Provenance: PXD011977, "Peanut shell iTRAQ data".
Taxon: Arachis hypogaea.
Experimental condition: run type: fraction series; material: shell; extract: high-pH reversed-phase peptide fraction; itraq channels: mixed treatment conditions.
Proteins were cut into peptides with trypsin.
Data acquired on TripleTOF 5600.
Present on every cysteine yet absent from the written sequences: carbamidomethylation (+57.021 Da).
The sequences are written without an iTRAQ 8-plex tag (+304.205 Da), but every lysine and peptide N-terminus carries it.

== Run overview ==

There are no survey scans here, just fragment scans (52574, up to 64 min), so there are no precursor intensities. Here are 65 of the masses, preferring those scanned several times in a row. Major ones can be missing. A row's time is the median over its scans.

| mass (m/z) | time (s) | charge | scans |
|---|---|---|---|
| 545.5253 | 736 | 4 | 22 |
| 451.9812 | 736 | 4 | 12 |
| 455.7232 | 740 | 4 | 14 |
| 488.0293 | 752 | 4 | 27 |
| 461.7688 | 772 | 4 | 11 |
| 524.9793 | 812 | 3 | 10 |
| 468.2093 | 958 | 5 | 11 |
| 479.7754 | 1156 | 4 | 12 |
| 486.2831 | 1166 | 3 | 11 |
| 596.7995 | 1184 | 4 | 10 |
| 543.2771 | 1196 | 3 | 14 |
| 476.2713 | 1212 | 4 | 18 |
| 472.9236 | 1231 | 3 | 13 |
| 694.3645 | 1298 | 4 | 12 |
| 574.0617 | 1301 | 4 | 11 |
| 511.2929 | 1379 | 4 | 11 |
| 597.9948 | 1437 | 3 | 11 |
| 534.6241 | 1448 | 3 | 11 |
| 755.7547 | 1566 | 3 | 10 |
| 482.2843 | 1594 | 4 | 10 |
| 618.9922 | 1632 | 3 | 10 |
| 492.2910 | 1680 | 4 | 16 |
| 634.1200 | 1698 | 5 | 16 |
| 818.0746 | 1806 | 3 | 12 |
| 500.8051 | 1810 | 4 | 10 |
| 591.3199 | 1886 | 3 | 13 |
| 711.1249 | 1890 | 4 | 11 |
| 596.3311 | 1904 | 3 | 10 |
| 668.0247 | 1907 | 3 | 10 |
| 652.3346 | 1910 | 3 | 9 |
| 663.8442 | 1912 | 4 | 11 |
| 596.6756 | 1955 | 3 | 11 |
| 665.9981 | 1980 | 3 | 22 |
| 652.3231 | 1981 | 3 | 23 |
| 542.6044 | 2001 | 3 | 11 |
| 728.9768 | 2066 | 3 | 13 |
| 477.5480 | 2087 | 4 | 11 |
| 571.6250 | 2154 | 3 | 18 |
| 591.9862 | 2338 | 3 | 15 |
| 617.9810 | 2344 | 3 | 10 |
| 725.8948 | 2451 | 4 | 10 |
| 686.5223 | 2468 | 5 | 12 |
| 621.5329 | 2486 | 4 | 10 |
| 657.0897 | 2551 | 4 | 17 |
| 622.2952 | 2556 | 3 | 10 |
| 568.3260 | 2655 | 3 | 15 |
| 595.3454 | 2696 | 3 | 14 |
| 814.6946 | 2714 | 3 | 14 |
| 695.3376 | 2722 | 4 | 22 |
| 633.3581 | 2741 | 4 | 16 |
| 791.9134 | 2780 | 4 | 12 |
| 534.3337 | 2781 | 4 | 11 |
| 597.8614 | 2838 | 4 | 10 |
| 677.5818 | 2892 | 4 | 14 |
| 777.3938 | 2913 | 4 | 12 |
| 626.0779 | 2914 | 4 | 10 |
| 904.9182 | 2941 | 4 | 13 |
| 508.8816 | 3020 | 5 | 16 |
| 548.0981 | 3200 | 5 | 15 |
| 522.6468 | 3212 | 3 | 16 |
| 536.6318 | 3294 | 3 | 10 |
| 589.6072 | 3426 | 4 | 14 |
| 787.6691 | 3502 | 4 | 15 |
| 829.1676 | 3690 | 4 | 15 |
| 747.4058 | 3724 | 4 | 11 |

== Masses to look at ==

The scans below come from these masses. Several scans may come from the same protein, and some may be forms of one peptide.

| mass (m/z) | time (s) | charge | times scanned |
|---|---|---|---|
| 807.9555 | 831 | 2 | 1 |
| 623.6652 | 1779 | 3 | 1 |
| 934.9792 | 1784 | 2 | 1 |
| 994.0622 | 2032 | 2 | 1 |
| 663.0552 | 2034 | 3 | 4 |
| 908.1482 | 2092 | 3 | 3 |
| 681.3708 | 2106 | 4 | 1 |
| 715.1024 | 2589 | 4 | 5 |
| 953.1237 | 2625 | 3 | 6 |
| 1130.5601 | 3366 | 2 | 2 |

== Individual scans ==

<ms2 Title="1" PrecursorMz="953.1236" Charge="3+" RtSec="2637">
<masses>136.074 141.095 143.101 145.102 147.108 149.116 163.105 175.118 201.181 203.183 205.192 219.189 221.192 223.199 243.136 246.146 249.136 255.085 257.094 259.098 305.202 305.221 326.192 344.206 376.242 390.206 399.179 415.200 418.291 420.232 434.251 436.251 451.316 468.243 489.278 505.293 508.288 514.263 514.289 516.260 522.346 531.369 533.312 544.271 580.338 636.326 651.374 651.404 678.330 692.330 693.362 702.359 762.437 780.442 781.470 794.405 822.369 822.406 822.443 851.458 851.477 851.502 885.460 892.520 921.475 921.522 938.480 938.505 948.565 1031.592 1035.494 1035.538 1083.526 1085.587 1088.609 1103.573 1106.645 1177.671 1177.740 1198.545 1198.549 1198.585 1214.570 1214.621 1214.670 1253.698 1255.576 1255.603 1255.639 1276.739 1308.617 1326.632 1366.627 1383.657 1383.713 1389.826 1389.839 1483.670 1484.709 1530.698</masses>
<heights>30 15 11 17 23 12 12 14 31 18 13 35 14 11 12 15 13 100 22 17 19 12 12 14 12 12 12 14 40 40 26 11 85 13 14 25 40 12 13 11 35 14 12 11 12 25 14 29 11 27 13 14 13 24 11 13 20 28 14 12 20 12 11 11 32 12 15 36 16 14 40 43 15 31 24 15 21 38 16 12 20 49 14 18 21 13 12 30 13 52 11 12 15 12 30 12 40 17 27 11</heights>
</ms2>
Interpretation: EAMGEVNYGAGFIEFSAEEAK (prob. 0.99)
Source protein: Succinate-semialdehyde dehydrogenase (Ahy_A07g035935, A0A445CEU3)
Ions assigned: y1 at 451.316, y2 at 522.346, y3 at 651.404, y4 at 780.442, y5 at 851.477, y6 at 938.505, y7 at 1085.587, y8 at 1214.621, b1 at 434.251, b2 at 505.293, b3 at 636.326, b4 at 693.362, b5 at 822.406, b6 at 921.475, b7 at 1035.494, b8 at 1198.585, b9 at 1255.603, b10 at 1326.632, b11 at 1383.657, b12 at 1530.698, y4-H2O at 762.437, b10-H2O at 1308.617, b11-NH3 at 1366.627, a5 at 794.405, internal FIE at 390.206, imm. Y at 136.074

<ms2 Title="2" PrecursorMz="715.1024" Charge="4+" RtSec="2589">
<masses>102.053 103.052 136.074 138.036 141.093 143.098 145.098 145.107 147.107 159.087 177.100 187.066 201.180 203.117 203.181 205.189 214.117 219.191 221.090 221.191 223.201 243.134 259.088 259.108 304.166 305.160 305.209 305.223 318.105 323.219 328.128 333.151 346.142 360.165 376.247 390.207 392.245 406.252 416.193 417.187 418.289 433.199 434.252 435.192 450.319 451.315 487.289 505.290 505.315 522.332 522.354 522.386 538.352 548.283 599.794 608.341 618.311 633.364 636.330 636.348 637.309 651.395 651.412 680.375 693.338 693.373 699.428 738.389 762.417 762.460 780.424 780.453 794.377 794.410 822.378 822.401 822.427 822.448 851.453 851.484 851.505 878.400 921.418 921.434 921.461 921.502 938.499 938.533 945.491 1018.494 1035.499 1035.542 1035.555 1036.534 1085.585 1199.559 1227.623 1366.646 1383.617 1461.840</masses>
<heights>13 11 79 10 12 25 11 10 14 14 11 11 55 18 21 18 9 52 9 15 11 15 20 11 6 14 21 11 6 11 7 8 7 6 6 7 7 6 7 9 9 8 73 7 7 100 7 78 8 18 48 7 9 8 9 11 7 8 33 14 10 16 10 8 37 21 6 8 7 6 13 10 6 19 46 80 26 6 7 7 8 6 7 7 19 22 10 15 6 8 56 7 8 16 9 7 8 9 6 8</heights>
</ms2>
Same neutral mass as scan 1, in a different charge state. The peaks in common include scan 1's b7, y1, y2, y3, y4, y5, y6 and y7.
Interpretation: EAMGEVNYGAGFIEFSAEEAK (prob. 0.99)
Source protein: Succinate-semialdehyde dehydrogenase (Ahy_A07g035935, A0A445CEU3)
Ions assigned: y1 at 451.315, y2 at 522.354, y3 at 651.395, y4 at 780.453, y5 at 851.484, y6 at 938.499, y7 at 1085.585, b1 at 434.252, b2 at 505.290, b3 at 636.330, b5 at 822.401, b6 at 921.461, b7 at 1035.499, y4-H2O at 762.417, b2-H2O at 487.289, b3-H2O at 618.311, b7-NH3 at 1018.494, b11-NH3 at 1366.646, a3 at 608.341, internal GAGF at 333.151, imm. Y at 136.074, cleaved tag at 305.209

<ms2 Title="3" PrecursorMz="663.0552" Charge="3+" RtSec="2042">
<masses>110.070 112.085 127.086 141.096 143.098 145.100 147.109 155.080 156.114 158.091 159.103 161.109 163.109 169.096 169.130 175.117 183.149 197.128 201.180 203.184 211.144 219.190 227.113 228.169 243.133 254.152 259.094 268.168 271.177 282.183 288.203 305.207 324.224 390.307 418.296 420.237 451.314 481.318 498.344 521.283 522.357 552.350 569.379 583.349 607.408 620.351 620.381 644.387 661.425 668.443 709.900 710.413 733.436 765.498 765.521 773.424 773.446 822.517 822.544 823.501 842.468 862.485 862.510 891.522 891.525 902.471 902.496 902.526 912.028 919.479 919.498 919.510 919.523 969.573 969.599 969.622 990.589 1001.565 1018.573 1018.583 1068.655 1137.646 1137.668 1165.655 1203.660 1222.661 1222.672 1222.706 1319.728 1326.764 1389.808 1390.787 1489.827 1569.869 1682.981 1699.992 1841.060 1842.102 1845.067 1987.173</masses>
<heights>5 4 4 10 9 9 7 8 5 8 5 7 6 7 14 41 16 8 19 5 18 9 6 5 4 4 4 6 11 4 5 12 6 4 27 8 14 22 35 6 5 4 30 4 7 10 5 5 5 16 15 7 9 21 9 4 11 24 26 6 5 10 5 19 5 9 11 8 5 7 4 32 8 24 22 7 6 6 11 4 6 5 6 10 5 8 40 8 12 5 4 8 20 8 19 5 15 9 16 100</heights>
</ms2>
Interpretation: ISREEVFGPVAPLLR (prob. 0.99)
Source protein: Succinate-semialdehyde dehydrogenase (Ahy_A07g035935, A0A445CEU3)
Ions assigned: y1 at 175.117, y2 at 288.203, y4 at 498.344, y5 at 569.379, y6 at 668.443, y7 at 765.498, y8 at 822.517, y9 at 969.599, y10 at 1068.655, y14 at 1569.869, b1 at 418.296, b3 at 661.425, b5 at 919.510, b6 at 1018.583, b7 at 1165.655, b8 at 1222.672, b9 at 1319.728, b10++ at 709.900, b11 at 1489.827, b13 at 1699.992, y1-NH3 at 158.091, y2-NH3 at 271.177, y4-NH3 at 481.318, y5-NH3 at 552.350, b4-NH3 at 773.446, b5-NH3 at 902.496, b6-NH3 at 1001.565, a1 at 390.307, a5 at 891.522, a6 at 990.589, p at 1987.173, internal GP-CO at 127.086, internal GP at 155.080, internal AP at 169.096, internal PL-CO at 183.149, internal PV at 197.128, internal PL at 211.144, internal GPV at 254.152, internal EE at 259.094, internal PVA at 268.168, internal APL at 282.183

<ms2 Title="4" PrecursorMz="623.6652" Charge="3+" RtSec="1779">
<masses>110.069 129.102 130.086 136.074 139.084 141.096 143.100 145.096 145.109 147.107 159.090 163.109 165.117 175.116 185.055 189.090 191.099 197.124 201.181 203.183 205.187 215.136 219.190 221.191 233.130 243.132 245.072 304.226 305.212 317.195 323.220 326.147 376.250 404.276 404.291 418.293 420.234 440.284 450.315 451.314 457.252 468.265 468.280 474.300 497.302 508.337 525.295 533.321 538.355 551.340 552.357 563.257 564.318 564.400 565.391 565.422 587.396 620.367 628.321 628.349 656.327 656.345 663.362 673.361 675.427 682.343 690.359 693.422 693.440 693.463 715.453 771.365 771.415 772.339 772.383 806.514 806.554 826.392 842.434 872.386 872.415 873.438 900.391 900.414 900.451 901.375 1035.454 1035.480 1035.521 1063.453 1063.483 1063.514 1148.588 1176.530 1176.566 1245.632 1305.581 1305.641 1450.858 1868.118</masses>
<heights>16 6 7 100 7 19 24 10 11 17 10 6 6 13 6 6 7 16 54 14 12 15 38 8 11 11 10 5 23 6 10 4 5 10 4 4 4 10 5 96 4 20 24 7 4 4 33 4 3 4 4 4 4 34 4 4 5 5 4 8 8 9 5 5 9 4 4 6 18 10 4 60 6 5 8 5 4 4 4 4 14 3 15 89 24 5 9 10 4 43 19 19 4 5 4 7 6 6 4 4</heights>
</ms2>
Interpretation: YGMDEYLEIK (prob. 0.99)
Source protein: Succinate-semialdehyde dehydrogenase (Ahy_A07g035935, A0A445CEU3)
Ions assigned: y1 at 451.314, y2 at 564.400, y3 at 693.440, y4 at 806.514, b1 at 468.280, b2 at 525.295, b3 at 656.345, b4 at 771.365, b5 at 900.414, b6 at 1063.483, b7 at 1176.566, b8 at 1305.581, y3-H2O at 675.427, a1 at 440.284, a2 at 497.302, a3 at 628.349, a5 at 872.415, a6 at 1035.480, internal LE at 243.132, imm. Y at 136.074, cleaved tag at 305.212

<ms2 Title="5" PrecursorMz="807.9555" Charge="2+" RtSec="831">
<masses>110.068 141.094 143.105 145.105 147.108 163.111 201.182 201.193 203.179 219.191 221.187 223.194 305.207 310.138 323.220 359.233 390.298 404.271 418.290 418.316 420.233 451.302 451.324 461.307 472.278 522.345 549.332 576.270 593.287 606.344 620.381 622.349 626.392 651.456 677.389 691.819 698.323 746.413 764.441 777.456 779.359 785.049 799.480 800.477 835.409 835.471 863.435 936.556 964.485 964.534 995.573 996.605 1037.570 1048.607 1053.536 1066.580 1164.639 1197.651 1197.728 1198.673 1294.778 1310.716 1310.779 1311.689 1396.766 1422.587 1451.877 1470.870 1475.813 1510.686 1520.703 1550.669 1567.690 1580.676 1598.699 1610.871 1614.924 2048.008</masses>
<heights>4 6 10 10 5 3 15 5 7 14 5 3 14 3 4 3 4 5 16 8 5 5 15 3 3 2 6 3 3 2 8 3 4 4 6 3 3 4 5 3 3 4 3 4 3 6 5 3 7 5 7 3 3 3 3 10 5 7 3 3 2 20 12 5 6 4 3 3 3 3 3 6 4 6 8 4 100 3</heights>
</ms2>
Interpretation: LMAGSAETVK (prob. 0.99)
Source protein: Succinate-semialdehyde dehydrogenase (Ahy_A07g035935, A0A445CEU3)
Ions assigned: y1 at 451.324, y7 at 995.573, y9 at 1197.651, b1 at 418.290, b2 at 549.332, b3 at 620.381, b4 at 677.389, b5 at 764.441, b6 at 835.471, b9 at 1164.639, y8-H2O at 1048.607, b5-H2O at 746.413, a1 at 390.298

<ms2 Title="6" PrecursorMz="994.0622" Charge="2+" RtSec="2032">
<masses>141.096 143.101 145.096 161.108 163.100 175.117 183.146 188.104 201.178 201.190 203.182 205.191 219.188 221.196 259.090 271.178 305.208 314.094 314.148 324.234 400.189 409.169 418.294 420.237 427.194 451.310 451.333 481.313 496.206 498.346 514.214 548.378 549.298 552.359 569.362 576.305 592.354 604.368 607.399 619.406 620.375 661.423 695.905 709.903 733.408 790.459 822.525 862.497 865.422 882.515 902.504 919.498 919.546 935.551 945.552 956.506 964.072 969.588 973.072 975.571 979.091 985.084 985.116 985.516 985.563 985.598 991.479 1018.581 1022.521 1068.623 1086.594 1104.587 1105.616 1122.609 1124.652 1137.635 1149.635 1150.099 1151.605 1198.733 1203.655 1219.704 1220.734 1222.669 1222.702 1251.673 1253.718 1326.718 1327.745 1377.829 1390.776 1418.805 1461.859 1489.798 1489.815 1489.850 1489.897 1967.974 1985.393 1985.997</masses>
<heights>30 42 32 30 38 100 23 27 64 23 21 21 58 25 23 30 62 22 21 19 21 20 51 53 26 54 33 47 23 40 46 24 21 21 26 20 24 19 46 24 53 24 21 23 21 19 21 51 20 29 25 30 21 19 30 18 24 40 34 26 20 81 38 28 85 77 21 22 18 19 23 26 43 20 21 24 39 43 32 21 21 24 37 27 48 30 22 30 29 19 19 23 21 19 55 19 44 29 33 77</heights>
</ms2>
Same neutral mass as scan 3, in a different charge state and at about the same time. Shared peaks include scan 3's b6, b8, b10++, b11, y1, y4, y8 and y9.
Interpretation: ISREEVFGPVAPLLR (prob. 0.99)
Source protein: Succinate-semialdehyde dehydrogenase (Ahy_A07g035935, A0A445CEU3)
Ions assigned: y1 at 175.117, y4 at 498.346, y8 at 822.525, y9 at 969.588, y12 at 1326.718, b1 at 418.294, b3 at 661.423, b4 at 790.459, b5 at 919.498, b6 at 1018.581, b8 at 1222.669, b10 at 1418.805, b10++ at 709.903, b11 at 1489.815, y2-NH3 at 271.178, y4-NH3 at 481.313, y5-NH3 at 552.359, y13-NH3++ at 733.408, b5-NH3 at 902.504, p-H2O++ at 985.084, p-NH3++ at 985.563

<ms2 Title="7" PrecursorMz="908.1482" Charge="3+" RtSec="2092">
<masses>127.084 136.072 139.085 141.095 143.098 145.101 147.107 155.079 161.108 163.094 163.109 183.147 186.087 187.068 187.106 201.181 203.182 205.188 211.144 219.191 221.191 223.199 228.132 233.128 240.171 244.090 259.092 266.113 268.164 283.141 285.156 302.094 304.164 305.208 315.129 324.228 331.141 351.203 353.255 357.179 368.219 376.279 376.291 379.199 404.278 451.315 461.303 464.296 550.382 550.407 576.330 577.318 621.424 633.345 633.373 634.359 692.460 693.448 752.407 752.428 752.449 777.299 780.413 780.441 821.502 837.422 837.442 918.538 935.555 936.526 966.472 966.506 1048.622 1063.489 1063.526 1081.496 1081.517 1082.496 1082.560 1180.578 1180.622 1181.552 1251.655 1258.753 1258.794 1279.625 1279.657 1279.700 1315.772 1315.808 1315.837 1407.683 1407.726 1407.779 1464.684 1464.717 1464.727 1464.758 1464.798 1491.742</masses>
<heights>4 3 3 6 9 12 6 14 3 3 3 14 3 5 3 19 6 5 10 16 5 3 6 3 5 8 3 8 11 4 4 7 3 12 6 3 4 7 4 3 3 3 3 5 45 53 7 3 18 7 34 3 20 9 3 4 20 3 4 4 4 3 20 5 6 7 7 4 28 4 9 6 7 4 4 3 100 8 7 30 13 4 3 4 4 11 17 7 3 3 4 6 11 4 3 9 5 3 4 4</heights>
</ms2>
Interpretation: VGDGFGEDVVQGPLINEAAVK (prob. 0.99)
Source protein: Succinate-semialdehyde dehydrogenase (Ahy_A07g035935, A0A445CEU3)
Ions assigned: y1 at 451.315, y2 at 550.382, y3 at 621.424, y4 at 692.460, y5 at 821.502, y6 at 935.555, y7 at 1048.622, y9 at 1258.753, y10 at 1315.772, b1 at 404.278, b2 at 461.303, b3 at 576.330, b4 at 633.345, b5 at 780.413, b6 at 837.442, b7 at 966.472, b8 at 1081.517, b9 at 1180.578, b10 at 1279.657, b11 at 1407.726, b12 at 1464.727, y6-NH3 at 918.538, b8-H2O at 1063.489, a1 at 376.291, a5 at 752.428, a10 at 1251.655, internal PL-CO at 183.147, internal QG at 186.087, internal PL at 211.144, internal VQ at 228.132, internal NE at 244.090, internal GPL at 268.164, internal QGP at 283.141, internal VQG at 285.156, internal NEA at 315.129, internal PLI at 324.228, internal INE at 357.179

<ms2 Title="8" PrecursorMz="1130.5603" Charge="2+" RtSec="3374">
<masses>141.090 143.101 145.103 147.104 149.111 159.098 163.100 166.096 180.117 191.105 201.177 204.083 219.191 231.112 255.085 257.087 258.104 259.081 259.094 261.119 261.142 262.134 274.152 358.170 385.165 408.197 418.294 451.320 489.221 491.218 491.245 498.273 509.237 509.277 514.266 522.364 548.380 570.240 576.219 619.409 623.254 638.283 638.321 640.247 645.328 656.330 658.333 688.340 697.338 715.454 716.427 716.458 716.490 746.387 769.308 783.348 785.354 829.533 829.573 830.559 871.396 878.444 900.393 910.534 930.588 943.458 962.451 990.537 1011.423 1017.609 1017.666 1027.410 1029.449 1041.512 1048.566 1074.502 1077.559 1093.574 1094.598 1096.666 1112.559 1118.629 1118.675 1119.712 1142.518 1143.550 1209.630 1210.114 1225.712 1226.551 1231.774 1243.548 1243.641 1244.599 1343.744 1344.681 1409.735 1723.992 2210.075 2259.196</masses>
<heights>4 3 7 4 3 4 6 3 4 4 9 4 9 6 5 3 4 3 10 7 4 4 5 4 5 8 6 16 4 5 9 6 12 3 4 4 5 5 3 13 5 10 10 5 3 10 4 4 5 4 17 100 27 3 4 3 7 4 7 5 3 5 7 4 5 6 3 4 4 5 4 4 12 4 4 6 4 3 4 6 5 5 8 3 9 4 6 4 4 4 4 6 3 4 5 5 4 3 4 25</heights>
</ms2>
Interpretation: unidentified

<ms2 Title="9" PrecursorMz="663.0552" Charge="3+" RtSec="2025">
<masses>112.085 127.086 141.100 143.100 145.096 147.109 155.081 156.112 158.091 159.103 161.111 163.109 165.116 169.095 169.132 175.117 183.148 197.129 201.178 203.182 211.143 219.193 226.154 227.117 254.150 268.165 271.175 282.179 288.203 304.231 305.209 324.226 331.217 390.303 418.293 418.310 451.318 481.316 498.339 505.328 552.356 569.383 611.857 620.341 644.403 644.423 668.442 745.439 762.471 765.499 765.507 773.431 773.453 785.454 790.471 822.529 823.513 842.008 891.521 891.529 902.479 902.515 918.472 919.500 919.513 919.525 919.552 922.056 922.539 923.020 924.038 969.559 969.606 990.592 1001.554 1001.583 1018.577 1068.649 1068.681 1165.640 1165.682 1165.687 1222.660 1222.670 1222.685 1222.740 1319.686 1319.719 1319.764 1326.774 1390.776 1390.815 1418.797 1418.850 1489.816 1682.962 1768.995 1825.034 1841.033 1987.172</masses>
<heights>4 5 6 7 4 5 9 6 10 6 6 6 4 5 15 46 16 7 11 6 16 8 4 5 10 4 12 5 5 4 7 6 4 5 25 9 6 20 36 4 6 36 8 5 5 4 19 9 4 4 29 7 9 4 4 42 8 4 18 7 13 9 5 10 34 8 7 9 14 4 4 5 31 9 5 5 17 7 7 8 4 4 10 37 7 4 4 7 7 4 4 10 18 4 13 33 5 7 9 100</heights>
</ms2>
Same precursor as scan 3 and at about the same time. Shared peaks include that scan's y2, y4, y5, y6, y7, y8, y9 and y10.
Interpretation: ISREEVFGPVAPLLR (prob. 0.99)
Source protein: Succinate-semialdehyde dehydrogenase (Ahy_A07g035935, A0A445CEU3)
Ions assigned: y1 at 175.117, y2 at 288.203, y4 at 498.339, y5 at 569.383, y6 at 668.442, y7 at 765.499, y8 at 822.529, y9 at 969.606, y10 at 1068.649, y14++ at 785.454, b1 at 418.293, b2 at 505.328, b3++ at 331.217, b4 at 790.471, b5 at 919.513, b6 at 1018.577, b7 at 1165.640, b8 at 1222.670, b9 at 1319.719, b10 at 1418.797, b11 at 1489.816, y1-NH3 at 158.091, y2-NH3 at 271.175, y4-NH3 at 481.316, y5-NH3 at 552.356, b3-NH3 at 644.403, b4-NH3 at 773.453, b5-NH3 at 902.479, b6-NH3 at 1001.554, b13-NH3 at 1682.962, a1 at 390.303, a4 at 762.471, a5 at 891.521, a6 at 990.592, internal GP-CO at 127.086, internal GP at 155.081, internal AP at 169.095, internal PV-CO at 169.132, internal PL-CO at 183.148, internal PV at 197.129, internal PL at 211.143, internal GPV at 254.150, internal PVA at 268.165, internal APL at 282.179, internal PLL at 324.226, imm. R-NH3 at 112.085, cleaved tag at 305.209

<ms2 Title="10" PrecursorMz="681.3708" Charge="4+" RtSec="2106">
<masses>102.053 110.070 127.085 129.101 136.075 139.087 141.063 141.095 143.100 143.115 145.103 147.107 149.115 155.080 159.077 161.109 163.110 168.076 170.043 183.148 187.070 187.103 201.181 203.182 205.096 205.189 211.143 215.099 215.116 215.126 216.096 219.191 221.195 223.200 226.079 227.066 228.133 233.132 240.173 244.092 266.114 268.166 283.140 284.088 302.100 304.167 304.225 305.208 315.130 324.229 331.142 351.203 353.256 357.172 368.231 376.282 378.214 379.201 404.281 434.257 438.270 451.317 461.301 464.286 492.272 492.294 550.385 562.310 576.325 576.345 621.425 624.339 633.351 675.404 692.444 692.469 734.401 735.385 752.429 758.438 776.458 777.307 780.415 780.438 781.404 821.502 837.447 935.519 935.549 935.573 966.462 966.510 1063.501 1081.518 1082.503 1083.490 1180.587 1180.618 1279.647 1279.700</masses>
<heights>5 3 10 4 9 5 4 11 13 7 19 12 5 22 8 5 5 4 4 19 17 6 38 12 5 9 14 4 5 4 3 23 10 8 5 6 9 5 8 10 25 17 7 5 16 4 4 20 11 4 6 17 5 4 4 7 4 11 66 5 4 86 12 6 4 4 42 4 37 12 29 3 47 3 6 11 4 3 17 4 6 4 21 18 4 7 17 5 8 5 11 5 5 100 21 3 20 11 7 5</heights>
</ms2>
Same neutral mass as scan 7, at another charge and at about the same time. Shared peaks include that scan's b9, b10, y1, y2, y3, y4, y5 and y6.
Interpretation: VGDGFGEDVVQGPLINEAAVK (prob. 0.99)
Source protein: Succinate-semialdehyde dehydrogenase (Ahy_A07g035935, A0A445CEU3)
Ions assigned: y1 at 451.317, y2 at 550.385, y3 at 621.425, y4 at 692.469, y5 at 821.502, y6 at 935.549, b1 at 404.281, b2 at 461.301, b3 at 576.325, b4 at 633.351, b5 at 780.415, b6 at 837.447, b8 at 1081.518, b9 at 1180.587, b10 at 1279.647, b8-H2O at 1063.501, a1 at 376.282, a5 at 752.429, internal GP at 155.080, internal GE-CO at 159.077, internal PL-CO at 183.148, internal GE at 187.070, internal GF at 205.096, internal PL at 211.143, internal NE-CO at 216.096, internal VQ at 228.133, internal NE at 244.092, internal GPL at 268.166, internal QGP at 283.140, internal GED-H2O at 284.088, internal GED at 302.100, internal NEA at 315.130, internal PLI at 324.229, internal PLIN at 438.270

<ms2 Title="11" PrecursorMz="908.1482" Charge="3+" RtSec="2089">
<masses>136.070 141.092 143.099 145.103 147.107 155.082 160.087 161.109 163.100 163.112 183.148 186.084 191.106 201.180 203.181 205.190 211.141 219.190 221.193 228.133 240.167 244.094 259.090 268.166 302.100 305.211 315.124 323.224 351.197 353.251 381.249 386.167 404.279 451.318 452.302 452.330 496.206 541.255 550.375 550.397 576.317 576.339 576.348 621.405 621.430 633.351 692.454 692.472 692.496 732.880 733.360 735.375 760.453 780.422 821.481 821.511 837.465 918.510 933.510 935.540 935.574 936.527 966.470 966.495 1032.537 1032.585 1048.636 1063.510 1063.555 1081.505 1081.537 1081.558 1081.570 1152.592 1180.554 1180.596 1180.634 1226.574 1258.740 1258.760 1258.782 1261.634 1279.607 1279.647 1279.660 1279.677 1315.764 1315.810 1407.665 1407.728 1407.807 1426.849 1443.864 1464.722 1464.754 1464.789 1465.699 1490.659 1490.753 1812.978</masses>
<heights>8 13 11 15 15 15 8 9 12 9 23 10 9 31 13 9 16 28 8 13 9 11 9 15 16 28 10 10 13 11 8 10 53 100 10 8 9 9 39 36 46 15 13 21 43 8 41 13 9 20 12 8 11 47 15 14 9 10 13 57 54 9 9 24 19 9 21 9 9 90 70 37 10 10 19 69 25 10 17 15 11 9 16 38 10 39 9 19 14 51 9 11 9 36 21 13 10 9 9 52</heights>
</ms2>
The same precursor as scan 7 and at about the same time. Shared peaks include scan 7's b12, y1, y3, y4, y5, y6, y7 and y9.
Interpretation: VGDGFGEDVVQGPLINEAAVK (prob. 0.99)
Source protein: Succinate-semialdehyde dehydrogenase (Ahy_A07g035935, A0A445CEU3)
Ions assigned: y1 at 451.318, y2 at 550.397, y3 at 621.430, y4 at 692.454, y5 at 821.511, y6 at 935.540, y7 at 1048.636, y9 at 1258.760, y10 at 1315.810, y11 at 1443.864, y13++ at 821.481, b1 at 404.279, b3 at 576.339, b4 at 633.351, b5 at 780.422, b7 at 966.495, b8 at 1081.505, b9 at 1180.596, b10 at 1279.647, b11 at 1407.728, b12 at 1464.722, y6-NH3 at 918.510, y11-NH3 at 1426.849, b8-H2O at 1063.510, b10-H2O at 1261.634, a9 at 1152.592, internal GP at 155.082, internal NE at 244.094, internal GPL at 268.166, internal GED at 302.100, internal GPLI at 381.249, internal NEAA at 386.167, cleaved tag at 305.211

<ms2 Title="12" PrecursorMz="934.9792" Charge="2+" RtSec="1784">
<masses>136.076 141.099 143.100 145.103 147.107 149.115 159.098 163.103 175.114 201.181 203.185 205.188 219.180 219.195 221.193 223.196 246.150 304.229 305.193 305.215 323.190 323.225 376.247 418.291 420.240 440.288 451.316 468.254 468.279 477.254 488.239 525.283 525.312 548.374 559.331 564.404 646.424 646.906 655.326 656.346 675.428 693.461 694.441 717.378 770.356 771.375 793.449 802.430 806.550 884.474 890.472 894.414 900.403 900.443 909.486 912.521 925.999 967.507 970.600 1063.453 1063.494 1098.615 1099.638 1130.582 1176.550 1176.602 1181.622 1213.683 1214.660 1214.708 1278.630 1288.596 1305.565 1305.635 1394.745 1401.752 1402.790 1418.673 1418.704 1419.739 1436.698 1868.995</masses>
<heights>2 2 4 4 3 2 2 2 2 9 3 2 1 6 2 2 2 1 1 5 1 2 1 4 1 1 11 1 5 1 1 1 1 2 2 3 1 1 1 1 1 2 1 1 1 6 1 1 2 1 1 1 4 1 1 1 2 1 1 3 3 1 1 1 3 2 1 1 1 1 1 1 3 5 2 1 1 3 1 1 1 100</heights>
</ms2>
Same neutral mass as scan 4, in a different charge state and at about the same time. Recurring here: that scan's b1, b3, b4, b5, b7, y1 and y2.
Interpretation: YGMDEYLEIK (prob. 0.99)
Source protein: Succinate-semialdehyde dehydrogenase (Ahy_A07g035935, A0A445CEU3)
Ions assigned: y1 at 451.316, y2 at 564.404, y6 at 1098.615, y7 at 1213.683, b1 at 468.279, b3 at 656.346, b4 at 771.375, b5 at 900.403, b6 at 1063.453, b7 at 1176.550, b9 at 1418.673, y3-H2O at 675.428, a1 at 440.288, p-H2O++ at 925.999, p at 1868.995, imm. Y at 136.076

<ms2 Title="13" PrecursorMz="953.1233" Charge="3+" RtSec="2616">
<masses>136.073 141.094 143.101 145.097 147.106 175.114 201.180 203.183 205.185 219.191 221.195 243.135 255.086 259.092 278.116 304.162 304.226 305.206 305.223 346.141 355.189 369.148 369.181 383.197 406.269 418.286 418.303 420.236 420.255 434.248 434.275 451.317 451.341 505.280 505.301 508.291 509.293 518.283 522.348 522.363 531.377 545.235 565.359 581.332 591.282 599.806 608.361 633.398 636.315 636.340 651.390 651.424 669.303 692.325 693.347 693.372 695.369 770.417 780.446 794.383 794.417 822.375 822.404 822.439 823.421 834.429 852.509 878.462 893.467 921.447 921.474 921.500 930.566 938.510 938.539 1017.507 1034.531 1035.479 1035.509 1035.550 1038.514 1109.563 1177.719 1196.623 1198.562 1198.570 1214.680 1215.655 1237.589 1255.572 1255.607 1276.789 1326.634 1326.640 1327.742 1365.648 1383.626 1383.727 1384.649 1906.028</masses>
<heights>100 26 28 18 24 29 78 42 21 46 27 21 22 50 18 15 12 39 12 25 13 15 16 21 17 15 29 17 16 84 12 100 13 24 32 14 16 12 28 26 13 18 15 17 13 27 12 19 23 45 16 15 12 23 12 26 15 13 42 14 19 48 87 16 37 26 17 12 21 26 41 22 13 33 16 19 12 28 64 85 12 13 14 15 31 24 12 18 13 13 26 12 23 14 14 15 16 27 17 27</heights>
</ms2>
Same precursor as scan 1 and at about the same time. Recurring here: scan 1's b8, b9, b10, y1, y2, y3, y4 and y6.
Interpretation: EAMGEVNYGAGFIEFSAEEAK (prob. 0.99)
Source protein: Succinate-semialdehyde dehydrogenase (Ahy_A07g035935, A0A445CEU3)
Ions assigned: y1 at 451.317, y2 at 522.348, y3 at 651.390, y4 at 780.446, y6 at 938.510, b1 at 434.248, b2 at 505.301, b3 at 636.340, b4 at 693.347, b5 at 822.404, b6 at 921.474, b7 at 1035.509, b8 at 1198.570, b9 at 1255.607, b10 at 1326.634, b11 at 1383.626, y3-H2O at 633.398, y8-H2O at 1196.623, b7-H2O at 1017.507, b9-H2O at 1237.589, b11-H2O at 1365.648, a6 at 893.467, imm. Y at 136.073

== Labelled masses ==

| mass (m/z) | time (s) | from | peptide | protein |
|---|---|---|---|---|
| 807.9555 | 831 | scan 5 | LMAGSAETVK | Succinate-semialdehyde dehydrogenase (A0A445CEU3) |
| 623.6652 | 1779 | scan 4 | YGMDEYLEIK | Succinate-semialdehyde dehydrogenase (A0A445CEU3) |
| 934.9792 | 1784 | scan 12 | YGMDEYLEIK | Succinate-semialdehyde dehydrogenase (A0A445CEU3) |
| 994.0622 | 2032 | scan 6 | ISREEVFGPVAPLLR | Succinate-semialdehyde dehydrogenase (A0A445CEU3) |
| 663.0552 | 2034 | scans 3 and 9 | ISREEVFGPVAPLLR | Succinate-semialdehyde dehydrogenase (A0A445CEU3) |
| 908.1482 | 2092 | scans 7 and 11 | VGDGFGEDVVQGPLINEAAVK | Succinate-semialdehyde dehydrogenase (A0A445CEU3) |
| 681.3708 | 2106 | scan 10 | VGDGFGEDVVQGPLINEAAVK | Succinate-semialdehyde dehydrogenase (A0A445CEU3) |
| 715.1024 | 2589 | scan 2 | EAMGEVNYGAGFIEFSAEEAK | Succinate-semialdehyde dehydrogenase (A0A445CEU3) |
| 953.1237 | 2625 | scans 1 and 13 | EAMGEVNYGAGFIEFSAEEAK | Succinate-semialdehyde dehydrogenase (A0A445CEU3) |
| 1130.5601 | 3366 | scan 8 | not assigned | - |

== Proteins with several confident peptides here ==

- Scans 1, 2, 3, 4, 5, 6, 7, 9, 10, 11, 12 and 13: 5 peptides of Succinate-semialdehyde dehydrogenase (Ahy_A07g035935, A0A445CEU3). These scans cover residues 157-177, 294-303, 371-391, 435-449 and 520-529 of its 539 residues.